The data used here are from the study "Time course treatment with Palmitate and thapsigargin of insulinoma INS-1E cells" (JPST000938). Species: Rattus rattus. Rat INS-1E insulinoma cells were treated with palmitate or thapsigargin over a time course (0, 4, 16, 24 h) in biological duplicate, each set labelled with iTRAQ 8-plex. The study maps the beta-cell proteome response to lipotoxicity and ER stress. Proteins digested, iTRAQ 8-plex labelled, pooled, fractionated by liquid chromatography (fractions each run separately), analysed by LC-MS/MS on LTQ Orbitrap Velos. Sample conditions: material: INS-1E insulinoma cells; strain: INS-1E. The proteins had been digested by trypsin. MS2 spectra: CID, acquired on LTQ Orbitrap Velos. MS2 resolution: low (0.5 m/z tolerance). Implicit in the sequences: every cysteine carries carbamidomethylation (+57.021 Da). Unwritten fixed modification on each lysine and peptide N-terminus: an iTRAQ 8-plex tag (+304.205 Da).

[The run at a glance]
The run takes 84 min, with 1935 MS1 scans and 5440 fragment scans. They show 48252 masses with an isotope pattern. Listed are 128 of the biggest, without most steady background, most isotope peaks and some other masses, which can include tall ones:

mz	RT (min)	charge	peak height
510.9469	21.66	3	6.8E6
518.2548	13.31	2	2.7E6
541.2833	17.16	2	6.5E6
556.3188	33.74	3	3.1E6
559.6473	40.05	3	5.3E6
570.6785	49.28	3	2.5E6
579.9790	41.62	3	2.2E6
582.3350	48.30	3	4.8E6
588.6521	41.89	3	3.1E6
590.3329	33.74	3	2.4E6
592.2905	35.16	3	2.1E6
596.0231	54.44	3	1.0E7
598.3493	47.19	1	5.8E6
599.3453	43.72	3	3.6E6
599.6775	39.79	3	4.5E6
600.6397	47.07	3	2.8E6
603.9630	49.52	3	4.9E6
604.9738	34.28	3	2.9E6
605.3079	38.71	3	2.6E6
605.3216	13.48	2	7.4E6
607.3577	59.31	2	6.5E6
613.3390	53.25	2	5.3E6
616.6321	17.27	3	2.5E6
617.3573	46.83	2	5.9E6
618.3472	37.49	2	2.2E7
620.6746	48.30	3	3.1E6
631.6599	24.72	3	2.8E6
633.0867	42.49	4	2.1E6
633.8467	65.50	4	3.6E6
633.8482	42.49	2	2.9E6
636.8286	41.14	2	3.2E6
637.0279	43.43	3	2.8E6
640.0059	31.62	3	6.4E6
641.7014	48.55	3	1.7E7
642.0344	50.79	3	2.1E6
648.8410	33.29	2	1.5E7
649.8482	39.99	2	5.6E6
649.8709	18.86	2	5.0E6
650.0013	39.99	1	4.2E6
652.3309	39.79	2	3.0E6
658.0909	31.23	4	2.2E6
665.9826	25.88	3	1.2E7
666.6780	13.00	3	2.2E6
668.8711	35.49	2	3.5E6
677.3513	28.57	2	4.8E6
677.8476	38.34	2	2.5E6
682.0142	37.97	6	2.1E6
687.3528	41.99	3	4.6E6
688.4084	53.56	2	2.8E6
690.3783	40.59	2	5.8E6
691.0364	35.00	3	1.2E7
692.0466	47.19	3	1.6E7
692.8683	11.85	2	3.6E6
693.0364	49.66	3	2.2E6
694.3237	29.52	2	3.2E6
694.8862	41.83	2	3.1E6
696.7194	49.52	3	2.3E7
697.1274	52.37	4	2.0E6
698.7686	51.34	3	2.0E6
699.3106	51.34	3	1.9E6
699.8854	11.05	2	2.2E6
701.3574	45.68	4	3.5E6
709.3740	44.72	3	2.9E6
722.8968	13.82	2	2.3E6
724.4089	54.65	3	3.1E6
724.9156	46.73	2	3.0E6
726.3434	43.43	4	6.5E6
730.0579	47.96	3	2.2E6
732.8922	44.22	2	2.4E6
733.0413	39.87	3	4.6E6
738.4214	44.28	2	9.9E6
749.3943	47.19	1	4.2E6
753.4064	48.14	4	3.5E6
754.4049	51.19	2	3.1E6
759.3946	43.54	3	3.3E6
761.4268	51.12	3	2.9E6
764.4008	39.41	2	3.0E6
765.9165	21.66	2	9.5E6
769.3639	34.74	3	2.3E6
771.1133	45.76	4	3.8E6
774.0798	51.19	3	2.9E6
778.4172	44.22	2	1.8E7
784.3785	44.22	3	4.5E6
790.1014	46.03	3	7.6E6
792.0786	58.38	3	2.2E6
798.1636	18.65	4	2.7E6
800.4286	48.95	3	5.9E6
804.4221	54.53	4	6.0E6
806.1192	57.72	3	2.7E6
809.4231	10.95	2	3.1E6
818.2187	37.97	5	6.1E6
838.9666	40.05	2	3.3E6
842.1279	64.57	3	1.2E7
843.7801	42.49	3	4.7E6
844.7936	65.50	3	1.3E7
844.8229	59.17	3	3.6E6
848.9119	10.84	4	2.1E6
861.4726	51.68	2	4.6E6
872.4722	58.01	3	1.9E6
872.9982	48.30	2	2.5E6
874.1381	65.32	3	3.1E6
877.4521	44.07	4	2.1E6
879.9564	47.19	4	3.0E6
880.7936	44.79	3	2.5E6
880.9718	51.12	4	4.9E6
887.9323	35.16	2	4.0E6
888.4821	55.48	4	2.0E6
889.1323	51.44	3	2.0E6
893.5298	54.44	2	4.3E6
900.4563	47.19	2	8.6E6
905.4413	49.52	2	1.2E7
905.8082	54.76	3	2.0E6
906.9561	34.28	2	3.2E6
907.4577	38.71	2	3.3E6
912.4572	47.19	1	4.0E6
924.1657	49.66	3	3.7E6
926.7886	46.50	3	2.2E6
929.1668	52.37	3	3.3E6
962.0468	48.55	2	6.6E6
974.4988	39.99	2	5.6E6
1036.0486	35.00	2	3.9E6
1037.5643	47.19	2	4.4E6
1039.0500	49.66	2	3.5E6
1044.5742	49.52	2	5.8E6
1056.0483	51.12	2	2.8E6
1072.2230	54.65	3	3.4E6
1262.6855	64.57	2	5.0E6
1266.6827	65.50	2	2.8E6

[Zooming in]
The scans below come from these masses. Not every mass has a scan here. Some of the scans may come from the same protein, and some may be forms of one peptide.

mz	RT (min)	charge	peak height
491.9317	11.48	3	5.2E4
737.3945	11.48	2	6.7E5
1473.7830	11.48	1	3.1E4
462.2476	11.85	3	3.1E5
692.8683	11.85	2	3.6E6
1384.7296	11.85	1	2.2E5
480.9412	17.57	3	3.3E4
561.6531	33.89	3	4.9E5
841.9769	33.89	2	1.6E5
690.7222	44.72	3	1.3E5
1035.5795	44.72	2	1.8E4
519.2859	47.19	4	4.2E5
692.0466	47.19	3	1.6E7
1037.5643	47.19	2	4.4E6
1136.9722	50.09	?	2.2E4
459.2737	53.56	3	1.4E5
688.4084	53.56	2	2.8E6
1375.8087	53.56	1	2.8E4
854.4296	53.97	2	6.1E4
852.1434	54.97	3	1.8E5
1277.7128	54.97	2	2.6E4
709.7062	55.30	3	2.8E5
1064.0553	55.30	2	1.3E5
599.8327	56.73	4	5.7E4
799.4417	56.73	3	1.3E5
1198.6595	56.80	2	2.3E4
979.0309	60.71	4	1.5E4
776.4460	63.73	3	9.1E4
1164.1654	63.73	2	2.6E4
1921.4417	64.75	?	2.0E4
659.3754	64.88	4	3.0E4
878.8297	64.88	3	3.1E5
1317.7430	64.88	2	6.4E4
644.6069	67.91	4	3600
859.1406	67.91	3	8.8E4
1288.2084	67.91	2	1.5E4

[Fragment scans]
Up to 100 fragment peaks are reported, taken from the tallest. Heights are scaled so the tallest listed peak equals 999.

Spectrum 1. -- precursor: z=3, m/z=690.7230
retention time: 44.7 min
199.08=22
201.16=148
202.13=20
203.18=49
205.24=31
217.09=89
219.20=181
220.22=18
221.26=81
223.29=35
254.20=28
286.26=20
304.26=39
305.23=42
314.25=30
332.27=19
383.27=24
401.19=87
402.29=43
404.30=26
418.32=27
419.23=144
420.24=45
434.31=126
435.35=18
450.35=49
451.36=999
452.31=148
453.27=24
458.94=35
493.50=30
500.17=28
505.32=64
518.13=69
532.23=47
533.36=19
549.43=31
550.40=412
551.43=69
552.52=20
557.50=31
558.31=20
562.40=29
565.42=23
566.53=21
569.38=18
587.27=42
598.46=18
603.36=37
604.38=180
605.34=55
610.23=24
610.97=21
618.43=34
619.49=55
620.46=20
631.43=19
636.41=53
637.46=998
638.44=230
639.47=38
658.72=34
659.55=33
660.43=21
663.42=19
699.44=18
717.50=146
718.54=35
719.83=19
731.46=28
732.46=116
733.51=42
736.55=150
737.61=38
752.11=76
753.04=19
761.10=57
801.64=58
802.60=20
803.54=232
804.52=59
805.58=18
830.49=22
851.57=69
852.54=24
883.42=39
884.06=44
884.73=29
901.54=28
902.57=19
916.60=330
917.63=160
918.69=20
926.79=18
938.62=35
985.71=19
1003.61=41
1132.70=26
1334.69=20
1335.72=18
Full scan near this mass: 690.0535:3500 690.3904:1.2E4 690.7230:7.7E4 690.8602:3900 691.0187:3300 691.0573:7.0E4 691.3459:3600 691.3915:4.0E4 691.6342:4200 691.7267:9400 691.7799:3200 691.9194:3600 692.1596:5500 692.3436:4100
Peptide call: EAVQALSESDVSVK
Certainty: 0.99
From: Calcium-transporting ATPase type 2C member 2 (Atp2c2, Q8R4C1, Rattus norvegicus)
Peak assignments: 434.31 -> b1 | 435.35 -> b1 13C | 451.36 -> y1 | 452.31 -> y1 13C | 505.32 -> b2 | 550.40 -> y2 | 551.43 -> y2 13C | 604.38 -> b3 | 605.34 -> b3 13C | 619.49 -> y3-H2O | 637.46 -> y3 | 638.44 -> y3 13C | 717.50 -> b11 2+ | 732.46 -> b4 | 733.51 -> b4 13C | 736.55 -> y4 | 737.61 -> y4 13C | 803.54 -> b5 | 804.52 -> b5 13C | 851.57 -> y5 | 852.54 -> y5 13C | 916.60 -> b6 | 917.63 -> b6 13C | 938.62 -> y6 | 1003.61 -> b7 | 1132.70 -> b8 | 1334.69 -> b10 | 1335.72 -> b10 13C

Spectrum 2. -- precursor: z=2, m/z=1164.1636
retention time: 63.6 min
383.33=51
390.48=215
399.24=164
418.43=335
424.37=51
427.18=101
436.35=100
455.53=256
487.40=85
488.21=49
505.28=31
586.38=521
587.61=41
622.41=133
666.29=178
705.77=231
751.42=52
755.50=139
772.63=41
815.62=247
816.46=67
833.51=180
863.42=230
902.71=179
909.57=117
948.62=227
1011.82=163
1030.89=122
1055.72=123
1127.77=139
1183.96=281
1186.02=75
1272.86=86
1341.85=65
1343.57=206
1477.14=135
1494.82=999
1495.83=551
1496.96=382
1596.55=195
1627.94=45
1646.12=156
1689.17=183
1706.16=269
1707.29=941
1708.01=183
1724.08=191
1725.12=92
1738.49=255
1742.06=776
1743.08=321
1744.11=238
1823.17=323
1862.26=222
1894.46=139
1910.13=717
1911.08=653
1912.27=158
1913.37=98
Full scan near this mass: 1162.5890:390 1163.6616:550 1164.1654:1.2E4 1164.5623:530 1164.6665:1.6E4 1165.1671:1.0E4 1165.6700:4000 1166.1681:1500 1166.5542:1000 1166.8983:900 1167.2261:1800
Peptide call: ISVQTPVDQLLQDGLQLR
Certainty: 0.90
From: SET binding factor 1 (Sbf1, M0RAP5, Rattus norvegicus)
Peak assignments: 390.48 -> a1 | 399.24 -> y3-NH3 | 418.43 -> b1 | 487.40 -> b2-H2O | 505.28 -> b2 | 586.38 -> y5 | 815.62 -> b5-H2O | 833.51 -> b5 | 902.71 -> a6 | 1011.82 -> b7-H2O | 1055.72 -> y9 | 1127.77 -> b8-NH3 | 1183.96 -> y10 | 1272.86 -> b9 | 1494.82 -> y13 | 1495.83 -> y13 13C | 1706.16 -> y15-H2O | 1724.08 -> y15 | 1742.06 -> b13 | 1743.08 -> b13 13C | 1823.17 -> y16 | 1910.13 -> y17 | 1911.08 -> y17 13C

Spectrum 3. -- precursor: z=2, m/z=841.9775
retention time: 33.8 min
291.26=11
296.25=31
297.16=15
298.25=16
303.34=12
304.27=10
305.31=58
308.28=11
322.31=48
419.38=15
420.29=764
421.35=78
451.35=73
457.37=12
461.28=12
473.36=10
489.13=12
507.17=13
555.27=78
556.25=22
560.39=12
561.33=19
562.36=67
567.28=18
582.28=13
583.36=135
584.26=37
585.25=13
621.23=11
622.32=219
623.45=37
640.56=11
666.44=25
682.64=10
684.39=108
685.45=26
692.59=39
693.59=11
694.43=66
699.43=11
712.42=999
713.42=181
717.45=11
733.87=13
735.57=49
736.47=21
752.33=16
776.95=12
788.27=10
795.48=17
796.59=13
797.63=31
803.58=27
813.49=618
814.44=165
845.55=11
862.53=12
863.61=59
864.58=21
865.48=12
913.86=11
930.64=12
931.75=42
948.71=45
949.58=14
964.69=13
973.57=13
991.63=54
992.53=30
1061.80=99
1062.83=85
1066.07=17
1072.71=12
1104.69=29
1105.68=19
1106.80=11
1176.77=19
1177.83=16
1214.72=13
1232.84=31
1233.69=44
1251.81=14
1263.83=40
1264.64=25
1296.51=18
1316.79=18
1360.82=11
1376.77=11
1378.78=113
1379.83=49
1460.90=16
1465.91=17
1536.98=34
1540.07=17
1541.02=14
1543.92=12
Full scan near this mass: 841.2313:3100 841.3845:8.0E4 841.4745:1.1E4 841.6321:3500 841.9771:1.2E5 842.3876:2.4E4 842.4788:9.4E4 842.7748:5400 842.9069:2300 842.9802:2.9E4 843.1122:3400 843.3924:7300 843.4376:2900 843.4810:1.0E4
Peptide call: DSDIQQLQK
Certainty: 0.99
From: Mediator of RNA polymerase II transcription subunit 4 (Med4, Q561Q8, Rattus norvegicus)
Peak assignments: 420.29 -> b1 | 421.35 -> b1 13C | 451.35 -> y1 | 562.36 -> y2-NH3 | 622.32 -> b3 | 623.45 -> b3 13C | 692.59 -> y3 | 693.59 -> y3 13C | 735.57 -> b4 | 736.47 -> b4 13C | 803.58 -> y4-NH3 | 863.61 -> b5 | 864.58 -> b5 13C | 931.75 -> y5-NH3 | 948.71 -> y5 | 949.58 -> y5 13C | 991.63 -> b6 | 992.53 -> b6 13C | 1061.80 -> y6 | 1104.69 -> b7 | 1105.68 -> b7 13C | 1232.84 -> b8 | 1263.83 -> y8 | 1264.64 -> y8 13C

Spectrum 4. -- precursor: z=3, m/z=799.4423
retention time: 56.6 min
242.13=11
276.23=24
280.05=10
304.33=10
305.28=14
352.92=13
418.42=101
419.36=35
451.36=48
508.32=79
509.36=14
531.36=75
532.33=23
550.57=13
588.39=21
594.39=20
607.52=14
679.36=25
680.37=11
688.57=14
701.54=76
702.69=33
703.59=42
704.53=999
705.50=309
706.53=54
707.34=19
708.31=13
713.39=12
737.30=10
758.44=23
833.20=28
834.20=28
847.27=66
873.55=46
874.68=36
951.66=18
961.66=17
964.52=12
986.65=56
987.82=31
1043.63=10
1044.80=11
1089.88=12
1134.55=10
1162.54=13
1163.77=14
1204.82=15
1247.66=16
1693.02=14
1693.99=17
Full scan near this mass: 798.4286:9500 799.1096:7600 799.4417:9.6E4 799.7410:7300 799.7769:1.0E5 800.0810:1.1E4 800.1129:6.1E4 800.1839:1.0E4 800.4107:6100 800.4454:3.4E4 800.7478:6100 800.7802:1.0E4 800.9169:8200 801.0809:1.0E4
Peptide call: ILGLGDLGCN[+0.9840]GM[+15.9949]GIPVGK
Certainty: 0.90
From: NADP-dependent malic enzyme (Me1, P13697, Rattus norvegicus)
Peak assignments: 418.42 -> b1 | 419.36 -> b1 13C | 451.36 -> y1 | 508.32 -> y2 | 509.36 -> y2 13C | 531.36 -> b2 | 532.33 -> b2 13C | 588.39 -> b3 | 679.36 -> b11-H2O 2+ | 701.54 -> b4 | 702.69 -> b4 13C | 704.53 -> y4 | 705.50 -> y4 13C | 758.44 -> b5 | 847.27 -> b14 2+ | 873.55 -> b6 | 986.65 -> b7 | 987.82 -> b7 13C | 1043.63 -> b8

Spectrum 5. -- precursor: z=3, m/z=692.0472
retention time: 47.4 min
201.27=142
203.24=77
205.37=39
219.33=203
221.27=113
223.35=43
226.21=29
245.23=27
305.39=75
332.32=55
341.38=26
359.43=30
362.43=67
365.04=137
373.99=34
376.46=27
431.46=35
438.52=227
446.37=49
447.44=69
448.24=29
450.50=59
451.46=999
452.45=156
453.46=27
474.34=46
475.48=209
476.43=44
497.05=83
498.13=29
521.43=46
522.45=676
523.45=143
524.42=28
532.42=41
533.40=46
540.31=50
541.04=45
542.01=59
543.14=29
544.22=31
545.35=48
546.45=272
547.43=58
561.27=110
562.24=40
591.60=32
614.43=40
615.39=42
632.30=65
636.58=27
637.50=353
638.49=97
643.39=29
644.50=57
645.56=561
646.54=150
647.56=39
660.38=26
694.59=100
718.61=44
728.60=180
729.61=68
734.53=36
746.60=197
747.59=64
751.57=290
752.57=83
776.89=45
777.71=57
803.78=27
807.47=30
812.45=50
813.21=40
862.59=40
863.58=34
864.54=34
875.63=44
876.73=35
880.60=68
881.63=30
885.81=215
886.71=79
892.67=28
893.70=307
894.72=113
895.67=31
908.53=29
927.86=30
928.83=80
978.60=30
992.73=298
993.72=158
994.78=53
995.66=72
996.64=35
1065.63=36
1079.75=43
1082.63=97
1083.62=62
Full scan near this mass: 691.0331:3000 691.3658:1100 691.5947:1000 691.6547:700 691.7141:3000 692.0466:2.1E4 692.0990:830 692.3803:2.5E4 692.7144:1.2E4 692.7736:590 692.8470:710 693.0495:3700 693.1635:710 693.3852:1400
Peptide call: GLAVTFVSDENDAK
Certainty: 0.99
From: ATP-dependent RNA helicase DDX39A (Ddx39a, Q5U216, Rattus norvegicus)
Peak assignments: 362.43 -> b1 | 451.46 -> y1 | 452.45 -> y1 13C | 475.48 -> b2 | 476.43 -> b2 13C | 497.05 -> b7 2+ | 522.45 -> y2 | 523.45 -> y2 13C | 546.45 -> b3 | 547.43 -> b3 13C | 637.50 -> y3 | 638.49 -> y3 13C | 645.56 -> b4 | 646.54 -> b4 13C | 728.60 -> b5-H2O | 729.61 -> b5-H2O 13C | 734.53 -> y4-NH3 | 746.60 -> b5 | 747.59 -> b5 13C | 751.57 -> y4 | 752.57 -> y4 13C | 862.59 -> y5-H2O | 875.63 -> b6-H2O | 880.60 -> y5 | 881.63 -> y5 13C | 893.70 -> b6 | 894.72 -> b6 13C | 978.60 -> y6-NH3 | 992.73 -> b7 | 993.72 -> b7 13C | 995.66 -> y6 | 996.64 -> y6 13C | 1079.75 -> b8 | 1082.63 -> y7 | 1083.62 -> y7 13C

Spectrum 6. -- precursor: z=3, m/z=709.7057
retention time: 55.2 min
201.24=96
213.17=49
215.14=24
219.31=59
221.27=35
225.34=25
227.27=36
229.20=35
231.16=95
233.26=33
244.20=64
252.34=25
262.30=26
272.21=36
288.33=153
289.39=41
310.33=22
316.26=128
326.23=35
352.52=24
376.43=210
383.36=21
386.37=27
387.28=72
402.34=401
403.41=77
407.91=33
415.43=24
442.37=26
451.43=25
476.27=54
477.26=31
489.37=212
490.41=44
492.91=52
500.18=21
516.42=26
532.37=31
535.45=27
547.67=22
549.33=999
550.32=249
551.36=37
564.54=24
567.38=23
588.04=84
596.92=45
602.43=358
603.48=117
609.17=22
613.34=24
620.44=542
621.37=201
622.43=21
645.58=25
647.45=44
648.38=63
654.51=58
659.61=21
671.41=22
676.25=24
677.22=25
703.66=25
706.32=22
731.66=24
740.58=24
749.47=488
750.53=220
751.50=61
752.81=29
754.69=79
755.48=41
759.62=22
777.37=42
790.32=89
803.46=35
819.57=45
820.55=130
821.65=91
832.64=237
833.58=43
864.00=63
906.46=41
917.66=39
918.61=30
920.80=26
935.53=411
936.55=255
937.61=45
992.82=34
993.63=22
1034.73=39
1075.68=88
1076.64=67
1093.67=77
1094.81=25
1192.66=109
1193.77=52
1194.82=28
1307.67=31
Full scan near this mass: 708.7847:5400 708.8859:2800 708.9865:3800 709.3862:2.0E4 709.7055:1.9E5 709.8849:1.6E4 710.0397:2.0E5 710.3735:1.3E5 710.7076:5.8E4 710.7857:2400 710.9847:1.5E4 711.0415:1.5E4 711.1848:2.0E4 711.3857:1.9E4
Peptide call: ALLTECTVDAEAFNLR
Certainty: 0.99
From: Rabankyrin-5 (Ankfy1, D4A1J6, Rattus norvegicus)
Peak assignments: 288.33 -> y2 | 376.43 -> b1 | 402.34 -> y3 | 403.41 -> y3 13C | 489.37 -> b2 | 490.41 -> b2 13C | 532.37 -> y4-NH3 | 549.33 -> y4 | 550.32 -> y4 13C | 588.04 -> b8-H2O 2+ | 596.92 -> b8 2+ | 602.43 -> b3 or y5-H2O | 620.44 -> y5 | 621.37 -> y5 13C | 648.38 -> y11 2+ | 749.47 -> y6 | 750.53 -> y6 13C | 790.32 -> b12 2+ | 803.46 -> y7-NH3 | 820.55 -> y7 | 832.64 -> b5 | 833.58 -> b5 13C | 935.53 -> y8 | 936.55 -> y8 13C | 1075.68 -> b7-H2O | 1076.64 -> b7-H2O 13C | 1093.67 -> b7 | 1094.81 -> b7 13C | 1192.66 -> b8 | 1193.77 -> b8 13C | 1307.67 -> b9

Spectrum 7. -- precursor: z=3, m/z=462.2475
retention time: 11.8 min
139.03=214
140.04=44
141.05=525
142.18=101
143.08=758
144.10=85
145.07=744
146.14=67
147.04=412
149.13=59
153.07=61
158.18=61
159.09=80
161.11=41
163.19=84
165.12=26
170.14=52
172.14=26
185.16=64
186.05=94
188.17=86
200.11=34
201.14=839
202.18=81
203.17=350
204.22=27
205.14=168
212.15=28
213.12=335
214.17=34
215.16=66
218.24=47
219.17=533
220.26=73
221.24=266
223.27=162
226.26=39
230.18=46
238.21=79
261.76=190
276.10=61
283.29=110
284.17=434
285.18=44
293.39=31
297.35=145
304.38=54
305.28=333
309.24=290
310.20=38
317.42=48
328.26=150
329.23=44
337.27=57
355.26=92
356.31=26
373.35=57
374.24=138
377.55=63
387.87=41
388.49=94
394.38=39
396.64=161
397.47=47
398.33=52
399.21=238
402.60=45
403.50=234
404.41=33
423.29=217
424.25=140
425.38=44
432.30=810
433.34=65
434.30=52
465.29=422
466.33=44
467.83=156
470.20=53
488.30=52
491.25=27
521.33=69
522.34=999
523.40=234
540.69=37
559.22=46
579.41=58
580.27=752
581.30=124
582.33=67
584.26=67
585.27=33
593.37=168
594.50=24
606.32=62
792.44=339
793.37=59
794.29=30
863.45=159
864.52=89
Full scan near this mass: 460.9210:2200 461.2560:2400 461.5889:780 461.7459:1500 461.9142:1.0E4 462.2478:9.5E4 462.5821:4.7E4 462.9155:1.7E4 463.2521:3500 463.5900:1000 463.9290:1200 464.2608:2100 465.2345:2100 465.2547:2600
Peptide call: CDPDAAK
Certainty: 0.95
From: inorganic diphosphatase (Ppa1, Q499R7, Rattus norvegicus)
Peak assignments: 261.76 -> y2 2+ | 297.35 -> y3 2+ | 396.64 -> b4 2+ | 403.50 -> y5 2+ | 423.29 -> b5-H2O 2+ | 432.30 -> b5 2+ | 465.29 -> b1 | 466.33 -> b1 13C | 467.83 -> b6 2+ | 522.34 -> y2 | 523.40 -> y2 13C | 580.27 -> b2 | 581.30 -> b2 13C | 593.37 -> y3 | 594.50 -> y3 13C | 792.44 -> b4 | 793.37 -> b4 13C | 863.45 -> b5 | 864.52 -> b5 13C

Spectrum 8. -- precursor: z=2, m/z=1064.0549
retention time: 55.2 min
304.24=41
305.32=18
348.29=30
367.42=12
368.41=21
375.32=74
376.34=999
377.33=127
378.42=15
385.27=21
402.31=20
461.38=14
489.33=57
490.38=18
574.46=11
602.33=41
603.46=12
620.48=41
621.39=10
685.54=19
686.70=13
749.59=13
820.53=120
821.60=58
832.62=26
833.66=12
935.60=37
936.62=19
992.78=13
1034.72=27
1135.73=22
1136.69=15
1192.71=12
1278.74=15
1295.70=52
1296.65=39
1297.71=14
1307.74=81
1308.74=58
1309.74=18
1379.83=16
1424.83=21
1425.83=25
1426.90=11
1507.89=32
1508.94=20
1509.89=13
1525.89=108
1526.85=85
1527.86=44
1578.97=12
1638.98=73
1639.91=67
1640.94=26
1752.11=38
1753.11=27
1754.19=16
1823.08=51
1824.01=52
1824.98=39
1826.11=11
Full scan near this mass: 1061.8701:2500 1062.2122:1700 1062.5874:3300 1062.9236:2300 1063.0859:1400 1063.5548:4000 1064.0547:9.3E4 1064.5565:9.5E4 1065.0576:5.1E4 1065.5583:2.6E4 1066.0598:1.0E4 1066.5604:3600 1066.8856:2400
Same neutral mass as scan 6, at another charge and at about the same time. Shared peaks include scan 6's b2, b5, b8, b9, y3, y5, y7 and y8.
Peptide call: ALLTECTVDAEAFNLR
Certainty: 0.99
From: Rabankyrin-5 (Ankfy1, D4A1J6, Rattus norvegicus)
Peak assignments: 348.29 -> a1 | 376.34 -> b1 | 377.33 -> b1 13C | 385.27 -> y3-NH3 | 402.31 -> y3 | 489.33 -> b2 | 490.38 -> b2 13C | 620.48 -> y5 | 621.39 -> y5 13C | 685.54 -> b4-H2O | 820.53 -> y7 | 821.60 -> y7 13C | 832.62 -> b5 | 833.66 -> b5 13C | 935.60 -> y8 | 936.62 -> y8 13C | 1034.72 -> y9 | 1135.73 -> y10 | 1136.69 -> y10 13C | 1192.71 -> b8 | 1295.70 -> y11 | 1296.65 -> y11 13C | 1307.74 -> b9 | 1308.74 -> b9 13C | 1424.83 -> y12 | 1507.89 -> b11 | 1508.94 -> b11 13C | 1525.89 -> y13 | 1526.85 -> y13 13C | 1638.98 -> y14 | 1639.91 -> y14 13C | 1752.11 -> y15 | 1753.11 -> y15 13C | 1823.08 -> b14-NH3 | 1824.01 -> b14-NH3 13C

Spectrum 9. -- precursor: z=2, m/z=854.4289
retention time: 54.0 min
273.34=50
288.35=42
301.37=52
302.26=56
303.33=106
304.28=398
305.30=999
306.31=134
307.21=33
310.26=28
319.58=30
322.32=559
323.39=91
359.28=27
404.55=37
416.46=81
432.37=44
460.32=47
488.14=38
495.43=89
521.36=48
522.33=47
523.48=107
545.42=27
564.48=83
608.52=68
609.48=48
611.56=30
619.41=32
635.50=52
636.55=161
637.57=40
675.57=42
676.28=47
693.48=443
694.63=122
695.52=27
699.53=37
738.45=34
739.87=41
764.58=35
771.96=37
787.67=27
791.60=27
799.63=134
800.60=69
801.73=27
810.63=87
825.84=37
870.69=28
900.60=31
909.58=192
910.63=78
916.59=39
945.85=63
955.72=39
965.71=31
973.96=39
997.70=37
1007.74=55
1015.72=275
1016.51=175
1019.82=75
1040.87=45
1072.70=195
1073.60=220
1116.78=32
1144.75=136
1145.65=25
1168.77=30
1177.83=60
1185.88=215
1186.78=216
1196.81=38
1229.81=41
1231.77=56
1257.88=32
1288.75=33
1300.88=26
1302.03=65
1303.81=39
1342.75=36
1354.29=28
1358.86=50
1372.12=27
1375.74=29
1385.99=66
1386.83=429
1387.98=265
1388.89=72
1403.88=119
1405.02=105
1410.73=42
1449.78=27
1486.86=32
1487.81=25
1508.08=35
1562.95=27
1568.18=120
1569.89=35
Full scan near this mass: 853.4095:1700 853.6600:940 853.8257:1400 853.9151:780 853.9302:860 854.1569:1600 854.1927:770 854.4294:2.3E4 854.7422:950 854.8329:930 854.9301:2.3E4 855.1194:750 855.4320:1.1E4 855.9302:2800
Peptide call: W[+31.9898]IYTDELEFR
Certainty: 0.90
From: Rabankyrin-5 (Ankfy1, D4A1J6, Rattus norvegicus)
Peak assignments: 304.28 -> y2-H2O | 305.30 -> y2-NH3 | 322.32 -> y2 | 495.43 -> a1 | 523.48 -> b1 | 564.48 -> y4 | 608.52 -> a2 | 636.55 -> b2 | 637.57 -> b2 13C | 675.57 -> y5-H2O | 693.48 -> y5 | 694.63 -> y5 13C | 791.60 -> y6-NH3 | 799.63 -> b3 | 800.60 -> b3 13C | 900.60 -> b4 | 909.58 -> y7 | 910.63 -> y7 13C | 997.70 -> b5-H2O | 1015.72 -> b5 | 1072.70 -> y8 | 1144.75 -> b6 | 1145.65 -> b6 13C | 1168.77 -> y9-NH3 | 1185.88 -> y9 | 1229.81 -> a7 | 1257.88 -> b7 | 1358.86 -> a8 | 1386.83 -> b8 | 1387.98 -> b8 13C

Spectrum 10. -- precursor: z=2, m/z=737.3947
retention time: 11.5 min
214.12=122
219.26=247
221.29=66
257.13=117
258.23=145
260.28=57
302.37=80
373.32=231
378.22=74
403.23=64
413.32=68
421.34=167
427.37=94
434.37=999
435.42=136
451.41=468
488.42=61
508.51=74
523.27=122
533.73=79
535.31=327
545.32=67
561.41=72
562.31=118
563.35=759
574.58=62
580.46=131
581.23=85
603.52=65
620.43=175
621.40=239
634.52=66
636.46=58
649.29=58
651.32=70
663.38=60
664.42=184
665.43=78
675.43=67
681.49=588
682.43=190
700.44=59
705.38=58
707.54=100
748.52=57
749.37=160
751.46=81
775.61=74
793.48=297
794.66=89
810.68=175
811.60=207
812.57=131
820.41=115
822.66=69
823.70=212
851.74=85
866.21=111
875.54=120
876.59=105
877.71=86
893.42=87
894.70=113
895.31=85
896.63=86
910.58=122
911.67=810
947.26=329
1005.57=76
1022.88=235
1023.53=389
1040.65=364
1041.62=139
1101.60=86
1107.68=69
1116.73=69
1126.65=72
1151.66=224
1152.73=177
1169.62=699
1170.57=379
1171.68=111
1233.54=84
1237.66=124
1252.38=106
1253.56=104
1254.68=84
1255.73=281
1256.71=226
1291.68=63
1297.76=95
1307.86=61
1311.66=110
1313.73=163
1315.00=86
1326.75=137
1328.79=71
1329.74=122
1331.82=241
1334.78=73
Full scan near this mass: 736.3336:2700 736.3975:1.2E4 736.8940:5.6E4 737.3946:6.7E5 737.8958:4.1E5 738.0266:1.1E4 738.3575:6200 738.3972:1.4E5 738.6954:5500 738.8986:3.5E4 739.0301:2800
Peptide call: EETETEK
Certainty: 0.99
From: Proteasome activator complex subunit 4 (Psme4, A0A0G2KAX0, Rattus norvegicus)
Peak assignments: 434.37 -> b1 | 435.42 -> b1 13C | 451.41 -> y1 | 535.31 -> a2 | 545.32 -> b2-H2O | 563.35 -> b2 | 580.46 -> y2 | 636.46 -> a3 | 664.42 -> b3 | 665.43 -> b3 13C | 681.49 -> y3 | 682.43 -> y3 13C | 793.48 -> b4 | 794.66 -> b4 13C | 810.68 -> y4 | 911.67 -> y5 | 1005.57 -> b6-H2O | 1023.53 -> b6 | 1040.65 -> y6 | 1041.62 -> y6 13C

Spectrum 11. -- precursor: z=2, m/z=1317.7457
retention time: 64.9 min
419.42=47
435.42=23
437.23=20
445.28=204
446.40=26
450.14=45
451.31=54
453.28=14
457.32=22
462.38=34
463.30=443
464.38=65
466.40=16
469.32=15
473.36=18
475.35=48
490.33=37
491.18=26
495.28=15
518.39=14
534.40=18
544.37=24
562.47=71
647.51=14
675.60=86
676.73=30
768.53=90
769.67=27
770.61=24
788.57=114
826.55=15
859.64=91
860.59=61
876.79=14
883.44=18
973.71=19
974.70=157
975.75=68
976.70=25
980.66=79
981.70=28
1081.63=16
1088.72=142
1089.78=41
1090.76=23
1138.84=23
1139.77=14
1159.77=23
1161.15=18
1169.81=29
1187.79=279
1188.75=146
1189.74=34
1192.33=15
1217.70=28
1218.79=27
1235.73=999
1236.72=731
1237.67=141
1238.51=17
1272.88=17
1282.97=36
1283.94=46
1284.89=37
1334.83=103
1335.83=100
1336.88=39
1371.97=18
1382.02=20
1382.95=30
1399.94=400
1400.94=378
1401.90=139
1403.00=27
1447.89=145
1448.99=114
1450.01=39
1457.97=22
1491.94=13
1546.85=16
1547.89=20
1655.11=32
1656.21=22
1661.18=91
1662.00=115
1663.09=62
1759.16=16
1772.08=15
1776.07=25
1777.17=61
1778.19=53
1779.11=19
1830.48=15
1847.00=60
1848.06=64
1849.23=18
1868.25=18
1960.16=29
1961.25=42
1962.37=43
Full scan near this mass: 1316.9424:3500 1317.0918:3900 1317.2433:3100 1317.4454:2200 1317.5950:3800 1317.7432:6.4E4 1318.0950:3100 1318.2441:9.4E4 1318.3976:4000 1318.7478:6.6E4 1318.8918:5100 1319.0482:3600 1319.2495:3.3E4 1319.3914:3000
Peptide call: GTVLLADNVIVPGTPDFLAYVR
Certainty: 0.99
From: Catechol O-methyltransferase (Comt, P22734, Rattus norvegicus)
Peak assignments: 419.42 -> y3-H2O | 435.42 -> a2 | 437.23 -> y3 | 445.28 -> b2-H2O | 446.40 -> b2-H2O 13C | 463.30 -> b2 | 464.38 -> b2 13C | 490.33 -> y4-H2O | 534.40 -> a3 | 544.37 -> b3-H2O | 562.47 -> b3 | 675.60 -> b4 | 676.73 -> b4 13C | 768.53 -> y6 | 769.67 -> y6 13C | 788.57 -> b5 | 859.64 -> b6 | 860.59 -> b6 13C | 974.70 -> b7 | 975.75 -> b7 13C | 1081.63 -> y9 | 1088.72 -> b8 | 1089.78 -> b8 13C | 1159.77 -> a9 | 1169.81 -> b9-H2O | 1187.79 -> b9 | 1188.75 -> b9 13C | 1217.70 -> y11-H2O | 1235.73 -> y11 | 1236.72 -> y11 13C | 1282.97 -> b10-H2O | 1283.94 -> b10-NH3 | 1284.89 -> b10-NH3 13C | 1334.83 -> y12 | 1335.83 -> y12 13C | 1382.95 -> b11-NH3 | 1399.94 -> b11 | 1400.94 -> b11 13C | 1447.89 -> y13 | 1448.99 -> y13 13C | 1655.11 -> b14 | 1656.21 -> b14 13C | 1661.18 -> y15 | 1662.00 -> y15 13C | 1776.07 -> y16 | 1847.00 -> y17 | 1848.06 -> y17 13C | 1960.16 -> y18 | 1961.25 -> y18 13C

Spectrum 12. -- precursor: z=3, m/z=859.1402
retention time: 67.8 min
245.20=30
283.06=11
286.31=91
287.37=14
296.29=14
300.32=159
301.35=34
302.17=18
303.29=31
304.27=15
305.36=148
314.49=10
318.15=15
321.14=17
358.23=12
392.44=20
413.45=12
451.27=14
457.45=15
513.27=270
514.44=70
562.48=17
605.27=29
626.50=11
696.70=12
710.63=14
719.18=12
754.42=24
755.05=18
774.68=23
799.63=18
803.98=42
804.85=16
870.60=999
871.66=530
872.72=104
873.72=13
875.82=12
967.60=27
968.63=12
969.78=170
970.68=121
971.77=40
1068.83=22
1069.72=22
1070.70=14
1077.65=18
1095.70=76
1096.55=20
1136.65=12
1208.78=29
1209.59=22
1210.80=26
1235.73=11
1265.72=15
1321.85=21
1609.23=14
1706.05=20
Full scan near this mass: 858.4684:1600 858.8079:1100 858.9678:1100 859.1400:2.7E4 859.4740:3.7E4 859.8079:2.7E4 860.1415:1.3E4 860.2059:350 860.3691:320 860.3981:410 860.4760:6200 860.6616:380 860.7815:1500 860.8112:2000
Peptide call: SGIM[+15.9949]EEQLLDAVVPFLPLQR
Certainty: 0.99
From: Torsin-2A (Tor2a, Q6AYR4, Rattus norvegicus)
Peak assignments: 286.31 -> y2-NH3 | 303.29 -> y2 | 513.27 -> y4 | 514.44 -> y4 13C | 562.48 -> b3 | 754.42 -> b11 2+ | 803.98 -> b12 2+ | 870.60 -> y7 | 871.66 -> y7 13C | 967.60 -> b6 | 968.63 -> b6 13C | 969.78 -> y8 | 970.68 -> y8 13C | 1068.83 -> y9 | 1095.70 -> b7 | 1096.55 -> b7 13C | 1208.78 -> b8 | 1209.59 -> b8 13C | 1321.85 -> b9 | 1706.05 -> b13

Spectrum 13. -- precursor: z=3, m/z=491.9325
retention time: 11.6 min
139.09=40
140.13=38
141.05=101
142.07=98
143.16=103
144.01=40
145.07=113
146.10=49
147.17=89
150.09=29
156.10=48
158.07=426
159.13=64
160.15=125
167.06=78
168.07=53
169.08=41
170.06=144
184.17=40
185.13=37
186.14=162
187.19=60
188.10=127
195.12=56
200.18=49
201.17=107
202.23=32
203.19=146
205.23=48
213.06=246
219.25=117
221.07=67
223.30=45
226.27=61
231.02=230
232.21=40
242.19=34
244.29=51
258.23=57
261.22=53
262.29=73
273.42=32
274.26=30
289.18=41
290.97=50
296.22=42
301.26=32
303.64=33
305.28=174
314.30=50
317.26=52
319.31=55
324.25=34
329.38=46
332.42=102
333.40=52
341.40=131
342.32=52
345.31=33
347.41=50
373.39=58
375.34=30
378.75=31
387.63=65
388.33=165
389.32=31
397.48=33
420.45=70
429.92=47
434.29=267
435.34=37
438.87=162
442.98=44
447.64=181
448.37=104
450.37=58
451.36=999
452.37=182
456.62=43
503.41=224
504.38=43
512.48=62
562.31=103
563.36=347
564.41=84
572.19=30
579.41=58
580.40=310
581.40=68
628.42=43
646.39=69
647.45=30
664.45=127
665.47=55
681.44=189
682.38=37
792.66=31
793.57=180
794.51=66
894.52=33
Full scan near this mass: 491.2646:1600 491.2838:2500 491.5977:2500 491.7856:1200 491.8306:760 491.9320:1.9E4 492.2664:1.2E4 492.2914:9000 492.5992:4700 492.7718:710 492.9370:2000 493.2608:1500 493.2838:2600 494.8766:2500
The same neutral mass as scan 10, in a different charge state and at about the same time. The peaks in common include scan 10's b1, b2, y1, y2 and y3.
Peptide call: EETETEK
Certainty: 0.99
From: Proteasome activator complex subunit 4 (Psme4, A0A0G2KAX0, Rattus norvegicus)
Peak assignments: 341.40 -> y3 2+ | 388.33 -> b4-H2O 2+ | 434.29 -> b1 | 435.34 -> b1 13C | 438.87 -> b5-H2O 2+ | 451.36 -> y1 | 452.37 -> y1 13C | 503.41 -> b6-H2O 2+ | 562.31 -> y2-H2O | 563.36 -> b2 | 564.41 -> b2 13C | 580.40 -> y2 | 581.40 -> y2 13C | 646.39 -> b3-H2O | 647.45 -> b3-H2O 13C | 664.45 -> b3 or y3-NH3 | 681.44 -> y3 | 682.38 -> y3 13C | 894.52 -> b5

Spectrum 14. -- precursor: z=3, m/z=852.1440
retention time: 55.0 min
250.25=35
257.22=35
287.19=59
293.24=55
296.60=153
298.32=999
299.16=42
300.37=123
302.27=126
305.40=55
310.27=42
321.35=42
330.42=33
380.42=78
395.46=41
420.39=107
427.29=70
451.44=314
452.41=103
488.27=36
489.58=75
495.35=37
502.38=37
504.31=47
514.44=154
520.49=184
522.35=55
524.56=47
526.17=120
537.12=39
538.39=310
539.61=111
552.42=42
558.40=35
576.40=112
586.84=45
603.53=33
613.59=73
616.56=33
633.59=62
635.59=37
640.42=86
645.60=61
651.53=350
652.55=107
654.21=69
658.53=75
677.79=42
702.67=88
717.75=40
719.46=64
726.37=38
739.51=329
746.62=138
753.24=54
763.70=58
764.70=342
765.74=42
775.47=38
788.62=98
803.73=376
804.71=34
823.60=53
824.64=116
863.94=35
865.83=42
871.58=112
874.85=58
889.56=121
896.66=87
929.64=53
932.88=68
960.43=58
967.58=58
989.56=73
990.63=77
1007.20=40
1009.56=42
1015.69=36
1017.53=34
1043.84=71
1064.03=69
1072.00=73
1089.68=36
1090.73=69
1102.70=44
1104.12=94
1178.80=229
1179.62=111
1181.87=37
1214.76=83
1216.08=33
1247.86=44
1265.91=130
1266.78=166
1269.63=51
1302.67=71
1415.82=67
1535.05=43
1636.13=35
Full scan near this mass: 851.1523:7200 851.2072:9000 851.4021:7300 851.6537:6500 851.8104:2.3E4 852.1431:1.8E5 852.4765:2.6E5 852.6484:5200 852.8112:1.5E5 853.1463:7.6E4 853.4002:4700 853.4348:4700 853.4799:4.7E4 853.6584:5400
Peptide call: ALNVTPDYSPEAEVLLSK
Certainty: 0.99
From: Tetratricopeptide repeat protein 5 (Ttc5, Q5BK48, Rattus norvegicus)
Peak assignments: 302.27 -> b3 2+ | 451.44 -> y1 | 452.41 -> y1 13C | 489.58 -> b2 | 520.49 -> y2-H2O | 538.39 -> y2 | 603.53 -> b3 | 645.60 -> y9 2+ | 651.53 -> y3 | 652.55 -> y3 13C | 702.67 -> b4 | 746.62 -> b11 2+ or y4-H2O | 764.70 -> y4 | 765.74 -> y4 13C | 803.73 -> b5 | 804.71 -> b5 13C | 1015.69 -> b7 | 1178.80 -> b8 | 1179.62 -> b8 13C | 1265.91 -> b9

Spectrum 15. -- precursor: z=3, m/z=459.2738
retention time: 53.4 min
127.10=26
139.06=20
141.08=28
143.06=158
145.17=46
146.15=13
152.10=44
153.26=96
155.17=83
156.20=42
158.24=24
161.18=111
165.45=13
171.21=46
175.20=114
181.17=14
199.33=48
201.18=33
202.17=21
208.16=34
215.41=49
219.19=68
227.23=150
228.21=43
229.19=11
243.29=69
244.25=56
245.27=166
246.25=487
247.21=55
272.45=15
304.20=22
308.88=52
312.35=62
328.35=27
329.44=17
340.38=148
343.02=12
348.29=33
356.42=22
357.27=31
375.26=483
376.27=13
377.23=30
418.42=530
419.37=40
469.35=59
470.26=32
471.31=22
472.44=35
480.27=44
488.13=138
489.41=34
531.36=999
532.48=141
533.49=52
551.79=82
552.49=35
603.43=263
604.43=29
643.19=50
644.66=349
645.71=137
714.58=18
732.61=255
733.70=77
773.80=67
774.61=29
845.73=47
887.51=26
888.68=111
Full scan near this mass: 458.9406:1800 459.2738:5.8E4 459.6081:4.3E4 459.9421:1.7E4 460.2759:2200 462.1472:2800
Peptide call: LLIEDLEAR
Certainty: 0.99
From: NADH dehydrogenase [ubiquinone] 1 alpha subcomplex subunit 13 (Yjefn3, A0ABK0LD16, Rattus norvegicus)
Peak assignments: 158.24 -> y1-NH3 | 175.20 -> y1 | 246.25 -> y2 | 357.27 -> y3-H2O | 375.26 -> y3 | 376.27 -> y3 13C | 418.42 -> b1 | 419.37 -> b1 13C | 531.36 -> b2 | 532.48 -> b2 13C | 603.43 -> y5 | 604.43 -> y5 13C | 644.66 -> b3 | 645.71 -> b3 13C | 732.61 -> y6 | 733.70 -> y6 13C | 773.80 -> b4 | 774.61 -> b4 13C | 888.68 -> b5

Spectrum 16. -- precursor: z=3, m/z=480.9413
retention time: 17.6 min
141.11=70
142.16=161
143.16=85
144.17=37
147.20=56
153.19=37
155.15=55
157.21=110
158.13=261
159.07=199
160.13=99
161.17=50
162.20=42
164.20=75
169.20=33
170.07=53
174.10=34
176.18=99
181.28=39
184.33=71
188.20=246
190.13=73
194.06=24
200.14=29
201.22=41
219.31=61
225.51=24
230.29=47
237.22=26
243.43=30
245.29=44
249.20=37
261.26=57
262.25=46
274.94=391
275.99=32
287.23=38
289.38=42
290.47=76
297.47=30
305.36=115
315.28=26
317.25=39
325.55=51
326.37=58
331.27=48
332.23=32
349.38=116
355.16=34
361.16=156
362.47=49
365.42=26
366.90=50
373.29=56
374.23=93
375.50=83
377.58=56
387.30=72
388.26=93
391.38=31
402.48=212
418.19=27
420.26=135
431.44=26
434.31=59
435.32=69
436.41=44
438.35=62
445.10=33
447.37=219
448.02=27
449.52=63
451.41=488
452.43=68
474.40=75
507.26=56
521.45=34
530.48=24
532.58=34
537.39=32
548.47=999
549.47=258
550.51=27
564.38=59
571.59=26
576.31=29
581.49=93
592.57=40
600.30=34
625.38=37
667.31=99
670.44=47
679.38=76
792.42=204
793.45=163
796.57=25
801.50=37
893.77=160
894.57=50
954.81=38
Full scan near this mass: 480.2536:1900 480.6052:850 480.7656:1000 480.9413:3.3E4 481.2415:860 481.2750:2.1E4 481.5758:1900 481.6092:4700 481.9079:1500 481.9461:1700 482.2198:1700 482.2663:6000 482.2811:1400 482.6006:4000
Peptide call: DQPFTILFR
Certainty: 0.75
From: Fibulin-5 (Fbln5, Q9WVH8, Rattus norvegicus), if the peptide is right
Peak assignments: 157.21 -> y1-H2O | 158.13 -> y1-NH3 | 274.94 -> y4 2+ | 305.36 -> y2-NH3 | 420.26 -> b1 | 435.32 -> y3 | 447.37 -> y7 2+ or b5 2+ | 548.47 -> y4 or b2 | 792.42 -> b4 | 796.57 -> y6 | 893.77 -> y7 or b5

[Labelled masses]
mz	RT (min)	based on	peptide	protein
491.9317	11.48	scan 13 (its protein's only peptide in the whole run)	EETETEK	Psme4 (rests on one peptide)
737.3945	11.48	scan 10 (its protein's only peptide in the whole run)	EETETEK	Psme4 (rests on one peptide)
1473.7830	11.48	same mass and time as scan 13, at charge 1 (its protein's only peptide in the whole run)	EETETEK	Psme4 (rests on one peptide)
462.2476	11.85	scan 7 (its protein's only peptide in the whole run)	CDPDAAK	Ppa1 (rests on one peptide)
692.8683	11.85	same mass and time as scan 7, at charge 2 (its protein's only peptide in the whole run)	CDPDAAK	Ppa1 (rests on one peptide)
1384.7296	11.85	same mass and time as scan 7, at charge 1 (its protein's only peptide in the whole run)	CDPDAAK	Ppa1 (rests on one peptide)
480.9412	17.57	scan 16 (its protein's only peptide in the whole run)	DQPFTILFR (uncertain)	Fbln5, if the peptide is right (rests on one peptide)
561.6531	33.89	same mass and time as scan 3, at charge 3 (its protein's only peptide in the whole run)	DSDIQQLQK	Med4 (rests on one peptide)
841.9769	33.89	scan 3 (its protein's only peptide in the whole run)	DSDIQQLQK	Med4 (rests on one peptide)
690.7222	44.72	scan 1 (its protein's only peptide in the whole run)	EAVQALSESDVSVK	Atp2c2 (rests on one peptide)
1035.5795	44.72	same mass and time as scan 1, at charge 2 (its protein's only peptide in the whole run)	EAVQALSESDVSVK	Atp2c2 (rests on one peptide)
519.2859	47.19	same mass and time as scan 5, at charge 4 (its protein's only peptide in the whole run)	GLAVTFVSDENDAK	Ddx39a (rests on one peptide)
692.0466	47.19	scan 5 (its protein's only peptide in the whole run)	GLAVTFVSDENDAK	Ddx39a (rests on one peptide)
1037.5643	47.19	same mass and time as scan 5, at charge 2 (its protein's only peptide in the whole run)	GLAVTFVSDENDAK	Ddx39a (rests on one peptide)
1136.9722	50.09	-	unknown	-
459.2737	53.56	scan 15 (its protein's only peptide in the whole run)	LLIEDLEAR	Yjefn3 (rests on one peptide)
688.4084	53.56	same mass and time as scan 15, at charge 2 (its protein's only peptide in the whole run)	LLIEDLEAR	Yjefn3 (rests on one peptide)
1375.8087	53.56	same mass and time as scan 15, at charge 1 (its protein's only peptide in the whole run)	LLIEDLEAR	Yjefn3 (rests on one peptide)
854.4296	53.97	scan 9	W[+31.9898]IYTDELEFR	Ankfy1
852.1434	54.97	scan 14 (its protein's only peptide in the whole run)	ALNVTPDYSPEAEVLLSK	Ttc5 (rests on one peptide)
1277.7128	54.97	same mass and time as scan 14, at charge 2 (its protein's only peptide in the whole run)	ALNVTPDYSPEAEVLLSK	Ttc5 (rests on one peptide)
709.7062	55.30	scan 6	ALLTECTVDAEAFNLR	Ankfy1
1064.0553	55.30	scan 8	ALLTECTVDAEAFNLR	Ankfy1
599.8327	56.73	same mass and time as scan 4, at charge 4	ILGLGDLGCN[+0.9840]GM[+15.9949]GIPVGK	Me1
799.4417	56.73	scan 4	ILGLGDLGCN[+0.9840]GM[+15.9949]GIPVGK	Me1
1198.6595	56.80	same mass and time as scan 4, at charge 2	ILGLGDLGCN[+0.9840]GM[+15.9949]GIPVGK	Me1
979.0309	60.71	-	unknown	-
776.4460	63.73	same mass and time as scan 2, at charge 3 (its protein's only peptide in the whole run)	ISVQTPVDQLLQDGLQLR	Sbf1 (rests on one peptide)
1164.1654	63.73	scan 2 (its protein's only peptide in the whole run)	ISVQTPVDQLLQDGLQLR	Sbf1 (rests on one peptide)
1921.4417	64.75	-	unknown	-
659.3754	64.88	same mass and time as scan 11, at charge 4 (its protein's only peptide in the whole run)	GTVLLADNVIVPGTPDFLAYVR	Comt (rests on one peptide)
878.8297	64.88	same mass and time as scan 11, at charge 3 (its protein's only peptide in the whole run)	GTVLLADNVIVPGTPDFLAYVR	Comt (rests on one peptide)
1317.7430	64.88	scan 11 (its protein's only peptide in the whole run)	GTVLLADNVIVPGTPDFLAYVR	Comt (rests on one peptide)
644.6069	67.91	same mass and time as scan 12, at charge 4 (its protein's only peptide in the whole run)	SGIM[+15.9949]EEQLLDAVVPFLPLQR	Tor2a (rests on one peptide)
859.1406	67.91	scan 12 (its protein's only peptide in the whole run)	SGIM[+15.9949]EEQLLDAVVPFLPLQR	Tor2a (rests on one peptide)
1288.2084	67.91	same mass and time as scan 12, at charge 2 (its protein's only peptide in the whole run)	SGIM[+15.9949]EEQLLDAVVPFLPLQR	Tor2a (rests on one peptide)

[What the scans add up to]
- Scans 6, 8 and 9: 2 peptides of Rabankyrin-5 (Ankfy1, D4A1J6, Rattus norvegicus). These scans cover residues 120-129 and 990-1005 of its 1169 residues.